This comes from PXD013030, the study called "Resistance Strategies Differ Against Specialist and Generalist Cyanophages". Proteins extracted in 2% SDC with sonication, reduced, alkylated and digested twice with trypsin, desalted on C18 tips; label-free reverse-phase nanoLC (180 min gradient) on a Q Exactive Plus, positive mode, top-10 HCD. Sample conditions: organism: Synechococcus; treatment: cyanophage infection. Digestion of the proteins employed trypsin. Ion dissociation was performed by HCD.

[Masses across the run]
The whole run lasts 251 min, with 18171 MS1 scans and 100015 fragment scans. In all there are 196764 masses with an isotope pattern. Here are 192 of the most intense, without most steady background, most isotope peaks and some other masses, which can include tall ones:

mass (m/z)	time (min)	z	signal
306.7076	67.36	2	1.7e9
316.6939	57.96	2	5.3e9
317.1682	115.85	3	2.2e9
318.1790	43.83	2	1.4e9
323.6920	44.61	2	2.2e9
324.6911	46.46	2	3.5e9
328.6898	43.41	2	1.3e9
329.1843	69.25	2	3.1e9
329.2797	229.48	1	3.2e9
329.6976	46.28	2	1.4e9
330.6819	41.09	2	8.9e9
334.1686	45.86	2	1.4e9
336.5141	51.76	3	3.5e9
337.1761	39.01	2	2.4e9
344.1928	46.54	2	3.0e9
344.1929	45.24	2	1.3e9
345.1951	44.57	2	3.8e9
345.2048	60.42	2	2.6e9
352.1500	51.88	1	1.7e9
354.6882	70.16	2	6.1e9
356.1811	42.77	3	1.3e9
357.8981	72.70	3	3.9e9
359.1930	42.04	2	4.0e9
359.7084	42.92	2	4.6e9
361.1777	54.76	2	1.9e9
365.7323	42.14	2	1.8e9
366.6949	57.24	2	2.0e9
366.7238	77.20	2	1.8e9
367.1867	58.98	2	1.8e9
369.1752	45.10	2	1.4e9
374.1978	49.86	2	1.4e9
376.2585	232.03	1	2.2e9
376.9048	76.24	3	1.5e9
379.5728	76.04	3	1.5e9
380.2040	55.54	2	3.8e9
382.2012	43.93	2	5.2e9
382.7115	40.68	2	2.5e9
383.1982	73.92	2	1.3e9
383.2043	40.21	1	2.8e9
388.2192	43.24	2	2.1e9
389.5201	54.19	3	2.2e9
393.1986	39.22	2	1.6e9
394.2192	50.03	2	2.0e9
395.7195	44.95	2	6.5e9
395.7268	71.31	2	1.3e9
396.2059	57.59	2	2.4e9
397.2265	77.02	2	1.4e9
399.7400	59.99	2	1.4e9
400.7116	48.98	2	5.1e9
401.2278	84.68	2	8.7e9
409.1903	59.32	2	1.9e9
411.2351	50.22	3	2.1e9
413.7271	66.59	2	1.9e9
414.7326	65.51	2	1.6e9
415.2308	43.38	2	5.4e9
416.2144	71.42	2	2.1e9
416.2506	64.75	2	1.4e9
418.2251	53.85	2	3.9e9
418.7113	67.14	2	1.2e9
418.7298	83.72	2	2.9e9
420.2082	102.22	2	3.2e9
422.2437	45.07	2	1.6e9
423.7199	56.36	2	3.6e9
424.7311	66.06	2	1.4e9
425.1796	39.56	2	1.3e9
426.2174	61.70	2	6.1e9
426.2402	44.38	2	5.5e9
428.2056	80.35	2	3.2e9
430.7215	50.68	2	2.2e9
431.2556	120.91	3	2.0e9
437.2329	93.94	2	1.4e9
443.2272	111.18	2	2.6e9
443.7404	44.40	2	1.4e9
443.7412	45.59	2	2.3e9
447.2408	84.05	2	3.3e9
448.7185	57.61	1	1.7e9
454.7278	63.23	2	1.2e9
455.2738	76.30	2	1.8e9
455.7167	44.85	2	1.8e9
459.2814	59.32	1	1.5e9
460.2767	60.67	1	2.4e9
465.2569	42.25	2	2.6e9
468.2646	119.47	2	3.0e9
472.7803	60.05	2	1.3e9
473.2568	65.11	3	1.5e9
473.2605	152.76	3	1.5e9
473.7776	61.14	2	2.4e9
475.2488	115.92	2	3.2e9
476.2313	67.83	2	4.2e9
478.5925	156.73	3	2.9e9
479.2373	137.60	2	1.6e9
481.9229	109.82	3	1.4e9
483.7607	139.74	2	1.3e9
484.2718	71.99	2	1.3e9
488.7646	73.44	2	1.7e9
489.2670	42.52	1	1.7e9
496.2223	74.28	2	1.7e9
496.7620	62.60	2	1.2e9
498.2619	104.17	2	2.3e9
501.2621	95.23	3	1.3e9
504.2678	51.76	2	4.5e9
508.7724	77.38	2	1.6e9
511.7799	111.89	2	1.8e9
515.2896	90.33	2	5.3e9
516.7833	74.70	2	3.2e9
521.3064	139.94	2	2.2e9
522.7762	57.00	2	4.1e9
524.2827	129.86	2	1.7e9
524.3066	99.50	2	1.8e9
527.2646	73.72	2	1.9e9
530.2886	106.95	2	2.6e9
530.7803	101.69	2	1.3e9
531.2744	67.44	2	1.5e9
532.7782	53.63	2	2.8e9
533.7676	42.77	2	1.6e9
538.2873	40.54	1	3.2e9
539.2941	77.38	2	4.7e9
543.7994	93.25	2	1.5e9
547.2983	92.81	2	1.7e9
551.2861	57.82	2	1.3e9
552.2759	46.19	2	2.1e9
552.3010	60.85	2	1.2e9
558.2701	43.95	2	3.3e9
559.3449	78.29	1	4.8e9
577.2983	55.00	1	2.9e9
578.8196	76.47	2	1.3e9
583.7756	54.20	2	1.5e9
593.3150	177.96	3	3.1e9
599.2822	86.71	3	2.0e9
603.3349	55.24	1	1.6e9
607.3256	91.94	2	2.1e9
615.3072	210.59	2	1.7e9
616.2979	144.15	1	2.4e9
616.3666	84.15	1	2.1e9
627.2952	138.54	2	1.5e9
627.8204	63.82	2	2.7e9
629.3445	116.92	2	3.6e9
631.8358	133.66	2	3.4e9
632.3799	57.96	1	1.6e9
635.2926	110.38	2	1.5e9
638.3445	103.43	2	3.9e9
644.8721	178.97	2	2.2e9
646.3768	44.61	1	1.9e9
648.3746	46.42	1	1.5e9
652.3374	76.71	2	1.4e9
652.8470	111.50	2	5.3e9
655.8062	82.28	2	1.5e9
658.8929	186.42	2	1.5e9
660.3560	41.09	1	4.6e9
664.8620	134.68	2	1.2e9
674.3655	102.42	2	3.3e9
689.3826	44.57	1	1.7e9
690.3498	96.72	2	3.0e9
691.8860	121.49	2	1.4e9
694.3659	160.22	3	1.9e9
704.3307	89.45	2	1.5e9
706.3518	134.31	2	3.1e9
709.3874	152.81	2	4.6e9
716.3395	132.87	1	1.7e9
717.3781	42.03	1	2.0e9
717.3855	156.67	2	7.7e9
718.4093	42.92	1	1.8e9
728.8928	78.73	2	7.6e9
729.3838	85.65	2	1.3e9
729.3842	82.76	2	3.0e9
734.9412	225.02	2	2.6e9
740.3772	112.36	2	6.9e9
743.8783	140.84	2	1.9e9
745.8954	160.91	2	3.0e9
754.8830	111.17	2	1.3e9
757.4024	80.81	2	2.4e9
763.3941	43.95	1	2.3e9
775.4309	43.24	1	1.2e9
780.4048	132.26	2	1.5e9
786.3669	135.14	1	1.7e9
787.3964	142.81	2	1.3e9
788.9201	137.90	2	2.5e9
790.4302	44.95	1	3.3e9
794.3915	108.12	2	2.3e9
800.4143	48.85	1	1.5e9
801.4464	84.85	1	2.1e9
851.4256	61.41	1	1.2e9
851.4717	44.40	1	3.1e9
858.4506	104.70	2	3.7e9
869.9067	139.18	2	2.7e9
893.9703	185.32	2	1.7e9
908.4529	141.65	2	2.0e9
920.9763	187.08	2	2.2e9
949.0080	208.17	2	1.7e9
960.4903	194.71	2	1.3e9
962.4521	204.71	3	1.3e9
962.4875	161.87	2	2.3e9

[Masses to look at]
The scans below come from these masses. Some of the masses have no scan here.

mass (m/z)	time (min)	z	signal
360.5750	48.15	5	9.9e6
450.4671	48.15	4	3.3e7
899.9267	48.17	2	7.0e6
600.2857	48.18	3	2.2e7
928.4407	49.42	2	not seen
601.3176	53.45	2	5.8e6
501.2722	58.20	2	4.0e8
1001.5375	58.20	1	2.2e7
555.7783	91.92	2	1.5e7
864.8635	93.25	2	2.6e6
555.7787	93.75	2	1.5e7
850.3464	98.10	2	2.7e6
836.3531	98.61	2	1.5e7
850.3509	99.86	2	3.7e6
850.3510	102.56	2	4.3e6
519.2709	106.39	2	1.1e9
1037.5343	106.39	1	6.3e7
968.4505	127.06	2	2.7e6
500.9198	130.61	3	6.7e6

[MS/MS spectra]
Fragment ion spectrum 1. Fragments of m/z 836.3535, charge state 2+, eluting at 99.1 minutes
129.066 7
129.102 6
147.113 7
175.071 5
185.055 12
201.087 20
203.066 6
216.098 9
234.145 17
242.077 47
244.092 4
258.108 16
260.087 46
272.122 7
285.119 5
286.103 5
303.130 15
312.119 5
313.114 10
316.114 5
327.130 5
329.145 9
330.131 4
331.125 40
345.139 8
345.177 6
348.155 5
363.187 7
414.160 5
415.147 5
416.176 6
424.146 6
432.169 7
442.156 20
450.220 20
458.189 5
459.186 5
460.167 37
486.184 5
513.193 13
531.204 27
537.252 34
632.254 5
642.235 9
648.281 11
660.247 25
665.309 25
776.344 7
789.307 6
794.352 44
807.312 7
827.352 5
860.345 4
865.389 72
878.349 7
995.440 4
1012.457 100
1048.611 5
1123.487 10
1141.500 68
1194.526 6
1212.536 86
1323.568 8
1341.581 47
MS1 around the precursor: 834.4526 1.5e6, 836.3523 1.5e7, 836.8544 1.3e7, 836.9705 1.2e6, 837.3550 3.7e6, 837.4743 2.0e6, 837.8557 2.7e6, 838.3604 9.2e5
Fragment ions:
- y9, 1012.457
- y11, 1212.536
- y8, 865.389
- y10, 1141.500
- b3-18, 242.077
- y12, 1341.581
- b3, 260.087
- y7, 794.352
- b4, 331.125
- b5, 460.167
- y5, 537.252
- b6, 531.204
- y6, 665.309
- b7, 660.247
- internal AE, 201.087
- b5-18, 442.156
- y4, 450.220
- y2, 234.145
- internal EQ, 258.108
- a4, 303.130
- b6-18, 513.193
- b2-18, 185.055
- y6-17, 648.281
- b4-18, 313.114
- y10-18, 1123.487
- internal QS, 216.098
- internal AEQ, 329.145
- b7-18, 642.235
- y12-18, 1323.568
- internal EQS, 345.139
- internal AEA, 272.122
- b9, 878.349
- b8, 807.312
- internal GA, 129.066
- y1, 147.113
- a5, 432.169
- y7-18, 776.344
- y3, 363.187
- internal AEQS, 416.176
- y1-18, 129.102
- y3-18, 345.177
- b8-18, 789.307
- b2, 203.066
- y11-18, 1194.526
- internal AEF, 348.155
- internal EQS-18, 327.130
- a7, 632.254
- a2, 175.071
- internal EAE-18, 312.119
- prec-18^2+, 827.352
- internal EAE, 330.131
- y9-17, 995.440
- b9-18, 860.345
Possible identities:
- DSGAEAEFAEQSSESK [99%]

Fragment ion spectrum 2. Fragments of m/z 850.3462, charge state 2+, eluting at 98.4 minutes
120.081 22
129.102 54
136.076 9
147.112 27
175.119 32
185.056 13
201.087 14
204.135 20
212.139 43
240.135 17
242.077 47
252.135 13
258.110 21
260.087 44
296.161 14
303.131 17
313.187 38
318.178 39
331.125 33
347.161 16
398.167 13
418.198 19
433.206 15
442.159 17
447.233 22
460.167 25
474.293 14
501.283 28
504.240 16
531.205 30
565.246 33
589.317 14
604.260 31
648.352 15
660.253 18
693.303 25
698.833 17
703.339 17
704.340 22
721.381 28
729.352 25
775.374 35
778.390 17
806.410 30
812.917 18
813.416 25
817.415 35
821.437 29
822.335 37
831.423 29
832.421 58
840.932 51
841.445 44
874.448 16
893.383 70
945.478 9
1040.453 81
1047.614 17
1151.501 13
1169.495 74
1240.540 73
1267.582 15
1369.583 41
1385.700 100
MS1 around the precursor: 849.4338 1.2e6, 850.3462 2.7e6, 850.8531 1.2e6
Fragment ions:
- y9, 1040.453
- y10, 1169.495
- y11, 1240.540
- y8, 893.383
- y1-18, 129.102
- b3-18, 242.077
- b3, 260.087
- y12, 1369.583
- y5, 565.246
- b4, 331.125
- b6, 531.205
- y1, 147.112
- b5, 460.167
- y6, 693.303
- F immonium, 120.081
- internal GAE, 258.110
- b7, 660.253
- a4, 303.131
- b5-18, 442.159
- b2-18, 185.056
Possible identities:
- DSGAEAEFAEQS[Formyl]SESK [30%]
- DSGAEAEFAEQSS[Formyl]ESK [30%]
- DSGAEAEFAEQSSES[Formyl]K [30%]
These differ only in where the modification sits.

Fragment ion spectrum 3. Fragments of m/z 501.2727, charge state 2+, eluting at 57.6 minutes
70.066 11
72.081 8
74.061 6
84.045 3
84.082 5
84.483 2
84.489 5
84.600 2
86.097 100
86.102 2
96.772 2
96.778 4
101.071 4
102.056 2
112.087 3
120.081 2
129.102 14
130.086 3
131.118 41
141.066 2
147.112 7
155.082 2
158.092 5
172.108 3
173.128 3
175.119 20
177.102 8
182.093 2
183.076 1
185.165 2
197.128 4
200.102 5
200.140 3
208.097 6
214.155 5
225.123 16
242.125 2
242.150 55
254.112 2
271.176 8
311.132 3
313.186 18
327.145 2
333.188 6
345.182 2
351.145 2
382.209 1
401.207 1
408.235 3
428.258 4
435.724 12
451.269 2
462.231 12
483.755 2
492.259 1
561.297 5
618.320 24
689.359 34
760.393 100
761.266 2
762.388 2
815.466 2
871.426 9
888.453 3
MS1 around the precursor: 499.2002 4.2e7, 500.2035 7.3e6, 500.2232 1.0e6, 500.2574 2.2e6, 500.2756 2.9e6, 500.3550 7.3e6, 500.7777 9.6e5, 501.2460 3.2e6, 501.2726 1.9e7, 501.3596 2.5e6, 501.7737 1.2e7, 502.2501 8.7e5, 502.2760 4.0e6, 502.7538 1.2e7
Fragment ions:
- y8, 760.393
- L/I immonium, 86.097
- b2, 242.150
- y7, 689.359
- y6, 618.320
- y1, 175.119
- b3, 313.186
- b2-17, 225.123
- y4, 462.231
- y9-18^2+, 435.724
- y9-17, 871.426
- V immonium, 72.081
- y3, 333.188
- y1-17, 158.092
- a2, 214.155
- internal QA, 200.102
- y5, 561.297
- Q immonium, 101.071
- internal QA-28, 172.108
- E-18 immonium, 84.045
- R-17 immonium, 112.087
- y9, 888.453
- y7^2+, 345.182
- E immonium, 102.056
Possible identities:
- LQAAGVESAR [99%]

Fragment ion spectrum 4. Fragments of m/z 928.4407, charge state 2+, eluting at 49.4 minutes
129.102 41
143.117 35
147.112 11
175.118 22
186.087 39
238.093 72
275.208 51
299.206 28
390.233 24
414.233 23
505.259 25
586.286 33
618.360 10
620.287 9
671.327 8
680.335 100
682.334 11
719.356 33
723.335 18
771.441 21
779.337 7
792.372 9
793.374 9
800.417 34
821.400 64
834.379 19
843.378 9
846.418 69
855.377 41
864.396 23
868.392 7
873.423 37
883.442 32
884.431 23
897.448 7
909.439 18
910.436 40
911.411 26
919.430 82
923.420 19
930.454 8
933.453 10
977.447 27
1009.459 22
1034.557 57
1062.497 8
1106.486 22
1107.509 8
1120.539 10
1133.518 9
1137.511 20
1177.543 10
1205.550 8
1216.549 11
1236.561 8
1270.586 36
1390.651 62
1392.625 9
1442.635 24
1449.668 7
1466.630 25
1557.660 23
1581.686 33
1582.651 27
Fragment ions:
- prec-18^2+, 919.430
- y2, 275.208
- b15^2+, 855.377
- y1-18, 129.102
- y11, 1270.586
- a1, 143.117
- y6, 719.356
- b5, 586.286
- b14, 1581.686
- b2, 299.206
- b13, 1466.630
- y4, 505.259
- y13, 1442.635
- y3, 390.233
- b3, 414.233
- y14, 1557.660
- b10, 1137.511
- y7, 834.379
- b8, 923.420
- b6, 723.335
- y1, 147.112
- y8, 933.453
- y5, 620.287
- y10, 1133.518
- y15^2+, 843.378
- y9, 1062.497
- y14^2+, 779.337
Possible identities:
- [Carbamidomethyl]-IKDGDHAEVDVDDDKK [85%]

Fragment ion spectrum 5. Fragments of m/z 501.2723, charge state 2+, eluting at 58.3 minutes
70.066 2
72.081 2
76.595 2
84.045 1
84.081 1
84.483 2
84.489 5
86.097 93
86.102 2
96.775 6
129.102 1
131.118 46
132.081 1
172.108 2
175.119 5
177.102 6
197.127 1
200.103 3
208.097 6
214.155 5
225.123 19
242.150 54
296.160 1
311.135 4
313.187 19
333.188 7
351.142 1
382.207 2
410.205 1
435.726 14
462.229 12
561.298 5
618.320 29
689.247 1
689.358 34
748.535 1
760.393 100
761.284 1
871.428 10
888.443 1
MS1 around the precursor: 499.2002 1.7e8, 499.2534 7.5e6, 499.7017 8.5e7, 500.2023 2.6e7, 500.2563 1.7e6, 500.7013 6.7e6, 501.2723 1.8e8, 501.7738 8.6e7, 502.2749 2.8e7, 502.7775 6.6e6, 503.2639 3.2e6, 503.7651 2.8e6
The same precursor as scan 3. Recurring here: that scan's b3, y1, y3, y4, y5, y6, y7 and y8.
Fragment ions:
- y8, 760.393
- L/I immonium, 86.097
- b2, 242.150
- y7, 689.358
- y6, 618.320
- b3, 313.187
- b2-17, 225.123
- y9-18^2+, 435.726
- y4, 462.229
- y9-17, 871.428
- y3, 333.188
- y5, 561.298
- a2, 214.155
- y1, 175.119
- internal QA, 200.103
- internal QA-28, 172.108
- V immonium, 72.081
- b3-17, 296.160
- E-18 immonium, 84.045
Possible identities:
- LQAAGVESAR [99%]

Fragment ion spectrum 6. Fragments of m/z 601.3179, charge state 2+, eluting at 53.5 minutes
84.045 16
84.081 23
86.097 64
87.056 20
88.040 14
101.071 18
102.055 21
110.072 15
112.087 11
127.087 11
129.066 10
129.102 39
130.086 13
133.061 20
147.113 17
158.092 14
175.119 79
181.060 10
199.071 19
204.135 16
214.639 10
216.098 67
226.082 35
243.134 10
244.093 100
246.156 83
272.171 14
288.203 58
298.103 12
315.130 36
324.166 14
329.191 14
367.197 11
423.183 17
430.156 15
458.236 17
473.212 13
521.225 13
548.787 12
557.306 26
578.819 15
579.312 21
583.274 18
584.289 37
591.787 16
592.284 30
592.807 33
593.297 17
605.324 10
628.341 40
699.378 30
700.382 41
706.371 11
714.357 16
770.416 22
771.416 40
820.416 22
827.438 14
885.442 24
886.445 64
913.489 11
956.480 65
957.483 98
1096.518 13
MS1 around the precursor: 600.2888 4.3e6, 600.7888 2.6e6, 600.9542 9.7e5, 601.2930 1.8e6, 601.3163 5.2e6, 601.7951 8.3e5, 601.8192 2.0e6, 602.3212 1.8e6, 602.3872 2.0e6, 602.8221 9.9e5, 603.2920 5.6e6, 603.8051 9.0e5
Fragment ions: no assignments
Possible identities: unassigned

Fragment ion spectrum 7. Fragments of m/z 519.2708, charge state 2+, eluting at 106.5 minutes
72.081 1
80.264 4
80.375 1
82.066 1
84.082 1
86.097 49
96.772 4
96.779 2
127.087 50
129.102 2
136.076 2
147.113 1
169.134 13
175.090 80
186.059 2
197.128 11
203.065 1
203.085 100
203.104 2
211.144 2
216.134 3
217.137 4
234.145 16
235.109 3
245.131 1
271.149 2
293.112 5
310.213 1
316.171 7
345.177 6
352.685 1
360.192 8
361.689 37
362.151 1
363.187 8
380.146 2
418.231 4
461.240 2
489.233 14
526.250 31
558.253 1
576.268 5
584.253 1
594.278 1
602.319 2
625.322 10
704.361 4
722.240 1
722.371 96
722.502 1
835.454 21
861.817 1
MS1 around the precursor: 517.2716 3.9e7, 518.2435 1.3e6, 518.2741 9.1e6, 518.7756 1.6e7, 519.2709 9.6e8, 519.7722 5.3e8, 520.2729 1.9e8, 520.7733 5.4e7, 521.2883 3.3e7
Fragment ions:
- b2, 203.085
- y6, 722.371
- a2, 175.090
- L/I immonium, 86.097
- y6^2+, 361.689
- y4, 526.250
- y7, 835.454
- y2, 234.145
- internal PVYE, 489.233
- internal PV-28, 169.134
- internal PV, 197.128
- y5, 625.322
- internal PVY, 360.192
- y3, 363.187
- b3, 316.171
- y3-18, 345.177
- internal YE, 293.112
- internal PVYES, 576.268
- internal ML-28, 217.137
- y7^2+, 418.231
- y6-18, 704.361
- y2-18, 216.134
- y1-18, 129.102
- internal YES, 380.146
- internal LP, 211.144
- Y immonium, 136.076
- K-17 immonium, 84.082
- y1, 147.113
- V immonium, 72.081
- internal ML, 245.131
- y6-18^2+, 352.685
- internal LPV, 310.213
Possible identities:
- AMLPVYESK [99%]

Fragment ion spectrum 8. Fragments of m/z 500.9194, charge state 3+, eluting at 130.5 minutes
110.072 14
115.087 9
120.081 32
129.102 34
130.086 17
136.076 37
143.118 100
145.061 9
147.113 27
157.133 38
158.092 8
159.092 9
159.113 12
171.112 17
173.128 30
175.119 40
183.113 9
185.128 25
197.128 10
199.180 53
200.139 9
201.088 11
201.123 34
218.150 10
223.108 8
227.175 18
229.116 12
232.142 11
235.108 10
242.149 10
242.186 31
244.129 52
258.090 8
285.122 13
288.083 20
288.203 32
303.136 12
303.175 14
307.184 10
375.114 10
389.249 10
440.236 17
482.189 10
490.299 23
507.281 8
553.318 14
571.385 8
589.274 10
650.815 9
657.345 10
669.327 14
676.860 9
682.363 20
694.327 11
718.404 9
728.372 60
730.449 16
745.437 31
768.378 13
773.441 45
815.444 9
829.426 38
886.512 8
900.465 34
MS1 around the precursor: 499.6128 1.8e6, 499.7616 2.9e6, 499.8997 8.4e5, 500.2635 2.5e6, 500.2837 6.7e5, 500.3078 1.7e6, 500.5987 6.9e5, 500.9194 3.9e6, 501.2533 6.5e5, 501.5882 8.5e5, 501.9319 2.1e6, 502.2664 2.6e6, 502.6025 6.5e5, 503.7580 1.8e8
Fragment ions:
- y1, 175.119
- y6, 829.426
- y7, 900.465
- b2, 201.123
- F immonium, 120.081
- a2, 173.128
- internal DGD, 288.083
- y5, 682.363
- y3, 440.236
- y2, 303.175
- H immonium, 110.072
- y4, 553.318
- y12^2+, 694.327
- internal SDGD, 375.114
- y11^2+, 650.815
- b2-18, 183.113
- y1-17, 158.092
- y8^2+, 507.281
Possible identities:
- LSDGDLAFELHQR [99%]

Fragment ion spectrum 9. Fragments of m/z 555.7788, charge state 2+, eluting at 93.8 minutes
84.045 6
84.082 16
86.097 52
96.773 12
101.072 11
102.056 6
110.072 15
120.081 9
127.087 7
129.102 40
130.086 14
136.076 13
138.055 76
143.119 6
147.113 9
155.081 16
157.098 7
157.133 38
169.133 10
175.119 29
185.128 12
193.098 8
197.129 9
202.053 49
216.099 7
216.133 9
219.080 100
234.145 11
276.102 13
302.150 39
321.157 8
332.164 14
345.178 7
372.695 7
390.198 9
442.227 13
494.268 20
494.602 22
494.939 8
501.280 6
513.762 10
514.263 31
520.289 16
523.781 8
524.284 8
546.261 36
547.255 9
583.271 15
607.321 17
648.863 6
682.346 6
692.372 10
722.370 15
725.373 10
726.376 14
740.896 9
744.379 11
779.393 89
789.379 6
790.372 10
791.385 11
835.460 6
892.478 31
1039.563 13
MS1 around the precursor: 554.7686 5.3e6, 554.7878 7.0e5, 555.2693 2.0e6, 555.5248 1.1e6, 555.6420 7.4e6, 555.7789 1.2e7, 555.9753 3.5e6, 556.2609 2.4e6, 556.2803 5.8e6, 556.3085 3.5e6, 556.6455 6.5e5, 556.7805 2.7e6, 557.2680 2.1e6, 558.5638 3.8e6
Fragment ions:
- b2, 219.080
- y6, 779.393
- L/I immonium, 86.097
- y1-18, 129.102
- y7, 892.478
- K-17 immonium, 84.082
- b2-64, 155.081
- y4, 583.271
- b3, 332.164
- y1-17, 130.086
- Y immonium, 136.076
- y2, 234.145
- y6^2+, 390.198
- y1, 147.113
- y2-18, 216.133
- prec-64^2+ iso1, 524.284
- prec-64^2+, 523.781
- y5, 682.346
Possible identities:
- AM[Oxidation]LPVYE[Carbamidomethyl]SK [60%]

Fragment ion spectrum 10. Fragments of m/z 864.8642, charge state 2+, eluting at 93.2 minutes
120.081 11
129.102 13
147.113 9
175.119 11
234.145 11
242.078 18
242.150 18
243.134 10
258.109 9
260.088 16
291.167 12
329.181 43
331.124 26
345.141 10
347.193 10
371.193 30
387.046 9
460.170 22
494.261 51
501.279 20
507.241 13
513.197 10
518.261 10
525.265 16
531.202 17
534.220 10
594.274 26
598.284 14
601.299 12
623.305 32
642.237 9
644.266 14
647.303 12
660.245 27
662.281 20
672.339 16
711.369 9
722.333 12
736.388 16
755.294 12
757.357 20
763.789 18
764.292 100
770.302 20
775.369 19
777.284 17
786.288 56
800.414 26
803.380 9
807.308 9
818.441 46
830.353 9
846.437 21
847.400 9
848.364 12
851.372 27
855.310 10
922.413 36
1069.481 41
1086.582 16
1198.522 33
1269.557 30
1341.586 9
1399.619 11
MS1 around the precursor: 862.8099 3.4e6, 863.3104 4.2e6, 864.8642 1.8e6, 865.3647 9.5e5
Relative to scan 1, the neutral mass is about 57.02 Da heavier. Recurring here: that scan's b3, b4, b5, b6, b7, b8, y1 and y2. Shifted by that mass: that scan's y4 to 507.241, y5 to 594.274, y6 to 722.333, y7 to 851.372, y8 to 922.413.
Fragment ions:
- y9, 1069.481
- y8, 922.413
- y10, 1198.522
- y11, 1269.557
- y7, 851.372
- b7, 660.245
- y5, 594.274
- b4, 331.124
- b5, 460.170
- b3-18, 242.078
- b6, 531.202
- b3, 260.088
- y1-18, 129.102
- y4, 507.241
- y6, 722.333
- y2, 234.145
- F immonium, 120.081
- internal EQS, 345.141
- b6-18, 513.197
- b7-18, 642.237
- y1, 147.113
- internal GAE, 258.109
- b8, 807.308
Possible identities:
- DSGAEAEFAEQSSE[Carbamidomethyl]SK [70%]

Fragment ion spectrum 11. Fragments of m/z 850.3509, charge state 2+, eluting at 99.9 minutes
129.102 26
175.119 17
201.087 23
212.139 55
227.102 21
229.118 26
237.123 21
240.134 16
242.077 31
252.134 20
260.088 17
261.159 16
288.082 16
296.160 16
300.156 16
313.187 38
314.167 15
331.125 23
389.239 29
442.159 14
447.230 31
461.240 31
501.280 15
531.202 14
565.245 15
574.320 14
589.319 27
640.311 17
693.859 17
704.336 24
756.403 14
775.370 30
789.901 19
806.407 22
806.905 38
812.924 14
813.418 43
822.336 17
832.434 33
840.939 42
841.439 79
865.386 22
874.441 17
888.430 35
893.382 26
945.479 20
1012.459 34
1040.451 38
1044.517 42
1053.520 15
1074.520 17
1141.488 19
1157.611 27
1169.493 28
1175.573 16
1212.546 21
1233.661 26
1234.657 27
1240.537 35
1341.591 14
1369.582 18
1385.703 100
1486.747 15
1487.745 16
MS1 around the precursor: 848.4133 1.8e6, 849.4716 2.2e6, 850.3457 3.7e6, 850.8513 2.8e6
Fragment ions:
- y9, 1040.451
- y11, 1240.537
- b3-18, 242.077
- y10, 1169.493
- y1-18, 129.102
- y8, 893.382
- b4, 331.125
- y12, 1369.582
- b3, 260.088
- y5, 565.245
- b6, 531.202
- b5-18, 442.159
Possible identities:
- DSGAEAEFAEQS[Formyl]SESK [30%]
- DSGAEAEFAEQSS[Formyl]ESK [30%]
- DSGAEAEFAEQSSES[Formyl]K [30%]
These differ only in where the modification sits.

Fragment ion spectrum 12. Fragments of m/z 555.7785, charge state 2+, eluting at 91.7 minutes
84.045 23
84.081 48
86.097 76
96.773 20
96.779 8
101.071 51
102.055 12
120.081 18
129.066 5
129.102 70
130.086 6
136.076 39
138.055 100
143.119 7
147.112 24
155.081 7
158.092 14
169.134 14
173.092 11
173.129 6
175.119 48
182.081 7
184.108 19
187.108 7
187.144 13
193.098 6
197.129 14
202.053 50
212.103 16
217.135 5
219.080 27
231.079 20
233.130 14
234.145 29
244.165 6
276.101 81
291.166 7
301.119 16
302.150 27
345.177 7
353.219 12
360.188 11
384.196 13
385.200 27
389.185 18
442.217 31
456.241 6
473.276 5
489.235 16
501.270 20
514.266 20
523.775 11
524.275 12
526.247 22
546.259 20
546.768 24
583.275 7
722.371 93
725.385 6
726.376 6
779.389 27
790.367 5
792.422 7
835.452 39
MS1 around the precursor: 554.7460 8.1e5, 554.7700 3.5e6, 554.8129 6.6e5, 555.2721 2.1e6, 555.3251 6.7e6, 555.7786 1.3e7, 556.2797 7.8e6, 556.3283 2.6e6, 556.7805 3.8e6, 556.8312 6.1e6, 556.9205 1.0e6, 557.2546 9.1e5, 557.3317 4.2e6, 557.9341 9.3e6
Against scan 7, the neutral mass is about 73.02 Da heavier. The peaks in common include scan 7's y1, y2, y4, y6 and y7. Moved by the same mass: scan 7's b2 to 276.101, b3 to 389.185.
Fragment ions:
- y6, 722.371
- b2, 276.101
- L/I immonium, 86.097
- y1-18, 129.102
- a1, 101.071
- K-17 immonium, 84.081
- Y immonium, 136.076
- y7, 835.452
- y2, 234.145
- prec-18^2+, 546.768
- y1, 147.112
- E-18 immonium, 84.045
- y4, 526.247
- b3, 389.185
- b2-64, 212.103
- internal PVYE, 489.235
- E immonium, 102.055
- internal PVY, 360.188
- y3-18, 345.177
- y1-17, 130.086
- b1, 129.066
- internal LPVY, 473.276
Possible identities:
- [Carbamidomethyl]-AM[Oxidation]LPVYESK [90%]

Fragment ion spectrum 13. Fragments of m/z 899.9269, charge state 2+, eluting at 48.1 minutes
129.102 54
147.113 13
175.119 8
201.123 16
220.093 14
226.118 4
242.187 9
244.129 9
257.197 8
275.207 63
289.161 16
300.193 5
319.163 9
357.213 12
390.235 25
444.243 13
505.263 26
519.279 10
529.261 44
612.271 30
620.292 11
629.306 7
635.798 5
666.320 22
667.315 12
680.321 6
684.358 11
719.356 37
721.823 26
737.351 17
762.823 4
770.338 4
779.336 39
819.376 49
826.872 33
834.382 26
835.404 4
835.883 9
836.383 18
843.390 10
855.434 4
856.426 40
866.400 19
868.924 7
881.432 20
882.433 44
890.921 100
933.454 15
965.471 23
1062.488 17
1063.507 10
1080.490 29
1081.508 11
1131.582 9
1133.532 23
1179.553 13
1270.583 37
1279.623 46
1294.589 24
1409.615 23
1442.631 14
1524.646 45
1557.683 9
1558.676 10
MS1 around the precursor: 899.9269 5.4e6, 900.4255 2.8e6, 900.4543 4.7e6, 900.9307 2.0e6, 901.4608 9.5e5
Against scan 4, the neutral mass is about 57.03 Da lighter. Shared peaks include scan 4's y7, y8, y9, y10, y11, y13, y14^2+ and y15^2+. Shifted by that mass: scan 4's b3 to 357.213, b5 to 529.261, b6 to 666.320, b8 to 866.400, b10 to 1080.490.
Fragment ions:
- prec-18^2+, 890.921
- y2, 275.207
- y1-18, 129.102
- b14, 1524.646
- b5, 529.261
- y14^2+, 779.336
- y11, 1270.583
- y6, 719.356
- b15^2+, 826.872
- b10, 1080.490
- y4, 505.263
- y13^2+, 721.823
- y7, 834.382
- y3, 390.235
- b12, 1294.589
- y10, 1133.532
- b13, 1409.615
- b9, 965.471
- b6, 666.320
- b8, 866.400
- y9, 1062.488
- b7, 737.351
- y8, 933.454
- y13, 1442.631
- b11, 1179.553
- y1, 147.113
- b3, 357.213
- y5, 620.292
- y15^2+, 843.390
- internal KD, 244.129
- b2, 242.187
- y2-18, 257.197
- y11^2+, 635.798
- b14^2+, 762.823
- y14-18^2+, 770.338
Possible identities:
- IKDGDHAEVDVDDDKK [99%]

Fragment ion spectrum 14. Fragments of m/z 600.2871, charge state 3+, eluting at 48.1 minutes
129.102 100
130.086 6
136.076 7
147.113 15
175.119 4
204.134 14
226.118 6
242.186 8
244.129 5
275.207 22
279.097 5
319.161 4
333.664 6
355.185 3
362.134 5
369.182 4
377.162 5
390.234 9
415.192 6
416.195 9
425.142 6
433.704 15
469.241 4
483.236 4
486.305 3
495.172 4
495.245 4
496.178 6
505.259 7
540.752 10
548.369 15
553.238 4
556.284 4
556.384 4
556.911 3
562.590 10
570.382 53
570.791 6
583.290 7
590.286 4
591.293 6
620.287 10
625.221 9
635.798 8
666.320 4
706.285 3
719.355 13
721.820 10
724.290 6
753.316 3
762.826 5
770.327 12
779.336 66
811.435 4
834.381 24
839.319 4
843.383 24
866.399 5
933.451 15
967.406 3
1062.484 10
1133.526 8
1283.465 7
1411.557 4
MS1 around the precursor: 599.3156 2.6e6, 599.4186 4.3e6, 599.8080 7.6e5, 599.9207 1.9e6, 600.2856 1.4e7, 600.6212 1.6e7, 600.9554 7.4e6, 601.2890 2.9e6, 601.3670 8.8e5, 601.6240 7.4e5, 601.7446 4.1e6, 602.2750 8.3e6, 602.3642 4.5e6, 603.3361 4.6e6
The same neutral mass as scan 13, at another charge and at about the same time. The peaks in common include that scan's y7, y8, y9, y10, y11^2+, y13^2+, y14^2+ and y15^2+.
Fragment ions:
- y1-18, 129.102
- y14^2+, 779.336
- y7, 834.381
- y15^2+, 843.383
- y2, 275.207
- y1, 147.113
- y8, 933.451
- b8^2+, 433.704
- y6, 719.355
- y14-18^2+, 770.327
- y5, 620.287
- b10^2+, 540.752
- y9, 1062.484
- y15^3+, 562.590
- y13^2+, 721.820
- y3, 390.234
- y10, 1133.526
- b2, 242.186
- y11^2+, 635.798
- y4, 505.259
- y1-17, 130.086
- b6^2+, 333.664
- internal DGDH, 425.142
- b8, 866.399
- b14^2+, 762.826
- y4-18^2+, 244.129
- b7^2+, 369.182
- b9^2+, 483.236
- b11^2+, 590.286
- b6, 666.320
Possible identities:
- IKDGDHAEVDVDDDKK [99%]

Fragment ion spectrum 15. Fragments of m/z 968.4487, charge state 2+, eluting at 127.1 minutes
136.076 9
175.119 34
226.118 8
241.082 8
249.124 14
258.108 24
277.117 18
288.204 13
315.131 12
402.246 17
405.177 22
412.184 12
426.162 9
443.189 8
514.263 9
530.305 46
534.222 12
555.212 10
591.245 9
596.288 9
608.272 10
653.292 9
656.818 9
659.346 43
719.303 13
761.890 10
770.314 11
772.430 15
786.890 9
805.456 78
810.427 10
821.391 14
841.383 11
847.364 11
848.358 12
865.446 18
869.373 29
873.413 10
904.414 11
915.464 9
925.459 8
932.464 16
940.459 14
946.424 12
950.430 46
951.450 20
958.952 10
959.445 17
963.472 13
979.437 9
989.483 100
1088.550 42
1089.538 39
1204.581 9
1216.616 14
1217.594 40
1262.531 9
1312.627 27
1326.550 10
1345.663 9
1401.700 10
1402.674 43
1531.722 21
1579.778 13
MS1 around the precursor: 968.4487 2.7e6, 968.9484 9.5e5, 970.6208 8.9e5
Fragment ions:
- y9, 989.483
- y5, 530.305
- y6, 659.346
- y13, 1402.674
- y10, 1088.550
- y11, 1217.594
- y1, 175.119
- internal EQ, 258.108
- b3, 405.177
- y14, 1531.722
- b2, 277.117
- prec-18^2+, 959.445
- y3, 402.246
- y8, 932.464
- y7, 772.430
- a2, 249.124
- y15-18^2+, 821.391
- b6, 719.303
- y2, 288.204
- b4, 534.222
- internal QEG, 315.131
- y12, 1345.663
- b5, 591.245
- internal QEGQ, 443.189
Possible identities:
- FEQEGQQ[Deamidated]VGC[Carbamidomethyl]IEGANLR [80%]

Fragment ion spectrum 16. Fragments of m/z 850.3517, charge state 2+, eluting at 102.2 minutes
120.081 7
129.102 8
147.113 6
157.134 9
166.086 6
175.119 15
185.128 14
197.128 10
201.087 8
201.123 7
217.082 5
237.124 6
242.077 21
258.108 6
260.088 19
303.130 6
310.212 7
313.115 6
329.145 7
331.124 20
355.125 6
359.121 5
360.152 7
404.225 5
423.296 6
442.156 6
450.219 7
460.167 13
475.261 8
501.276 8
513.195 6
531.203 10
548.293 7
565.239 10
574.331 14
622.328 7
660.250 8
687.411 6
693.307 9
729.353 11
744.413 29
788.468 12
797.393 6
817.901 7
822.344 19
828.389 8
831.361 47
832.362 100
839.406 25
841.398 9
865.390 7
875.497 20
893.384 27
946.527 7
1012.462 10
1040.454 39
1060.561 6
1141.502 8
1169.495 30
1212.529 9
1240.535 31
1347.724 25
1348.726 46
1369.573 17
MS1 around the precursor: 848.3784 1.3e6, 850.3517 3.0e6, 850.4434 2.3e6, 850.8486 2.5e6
Compared with scan 1, the neutral mass is about 28.00 Da heavier. Recurring here: scan 1's b3, b4, b5, b6, b7, y1 and y4. Moved by the same mass: scan 1's y5 to 565.239, y6 to 693.307, y7 to 822.344, y8 to 893.384, y9 to 1040.454.
Fragment ions:
- y9, 1040.454
- y11, 1240.535
- y10, 1169.495
- y8, 893.384
- b3-18, 242.077
- b4, 331.124
- b3, 260.088
- y7, 822.344
- y12, 1369.573
- b5, 460.167
- b6, 531.203
- y5, 565.239
- y6, 693.307
- y1-18, 129.102
- b7, 660.250
- y4, 450.219
- F immonium, 120.081
- internal AEQ, 329.145
- b6-18, 513.195
- y1, 147.113
- b5-18, 442.156
- internal GAE, 258.108
- a4, 303.130
- b4-18, 313.115
Possible identities:
- DSGAEAEFAEQS[Formyl]SESK [80%]

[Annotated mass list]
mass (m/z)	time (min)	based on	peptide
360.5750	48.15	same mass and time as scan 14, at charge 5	IKDGDHAEVDVDDDKK
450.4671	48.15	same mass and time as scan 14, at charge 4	IKDGDHAEVDVDDDKK
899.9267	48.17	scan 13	IKDGDHAEVDVDDDKK
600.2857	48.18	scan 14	IKDGDHAEVDVDDDKK
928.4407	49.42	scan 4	[Carbamidomethyl]-IKDGDHAEVDVDDDKK
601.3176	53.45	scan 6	unknown
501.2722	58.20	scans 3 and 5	LQAAGVESAR
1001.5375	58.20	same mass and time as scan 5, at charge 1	LQAAGVESAR
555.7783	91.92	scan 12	[Carbamidomethyl]-AM[Oxidation]LPVYESK
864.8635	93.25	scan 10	DSGAEAEFAEQSSE[Carbamidomethyl]SK (uncertain)
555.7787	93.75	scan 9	AM[Oxidation]LPVYE[Carbamidomethyl]SK (uncertain)
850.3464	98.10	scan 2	DSGAEAEFAEQS[Formyl]SESK (site uncertain)
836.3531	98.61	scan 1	DSGAEAEFAEQSSESK
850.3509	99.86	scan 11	DSGAEAEFAEQS[Formyl]SESK (site uncertain)
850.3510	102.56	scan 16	DSGAEAEFAEQS[Formyl]SESK (uncertain)
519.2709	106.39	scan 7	AMLPVYESK
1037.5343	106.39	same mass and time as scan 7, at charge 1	AMLPVYESK
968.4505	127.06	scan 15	FEQEGQQ[Deamidated]VGC[Carbamidomethyl]IEGANLR (uncertain)
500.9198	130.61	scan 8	LSDGDLAFELHQR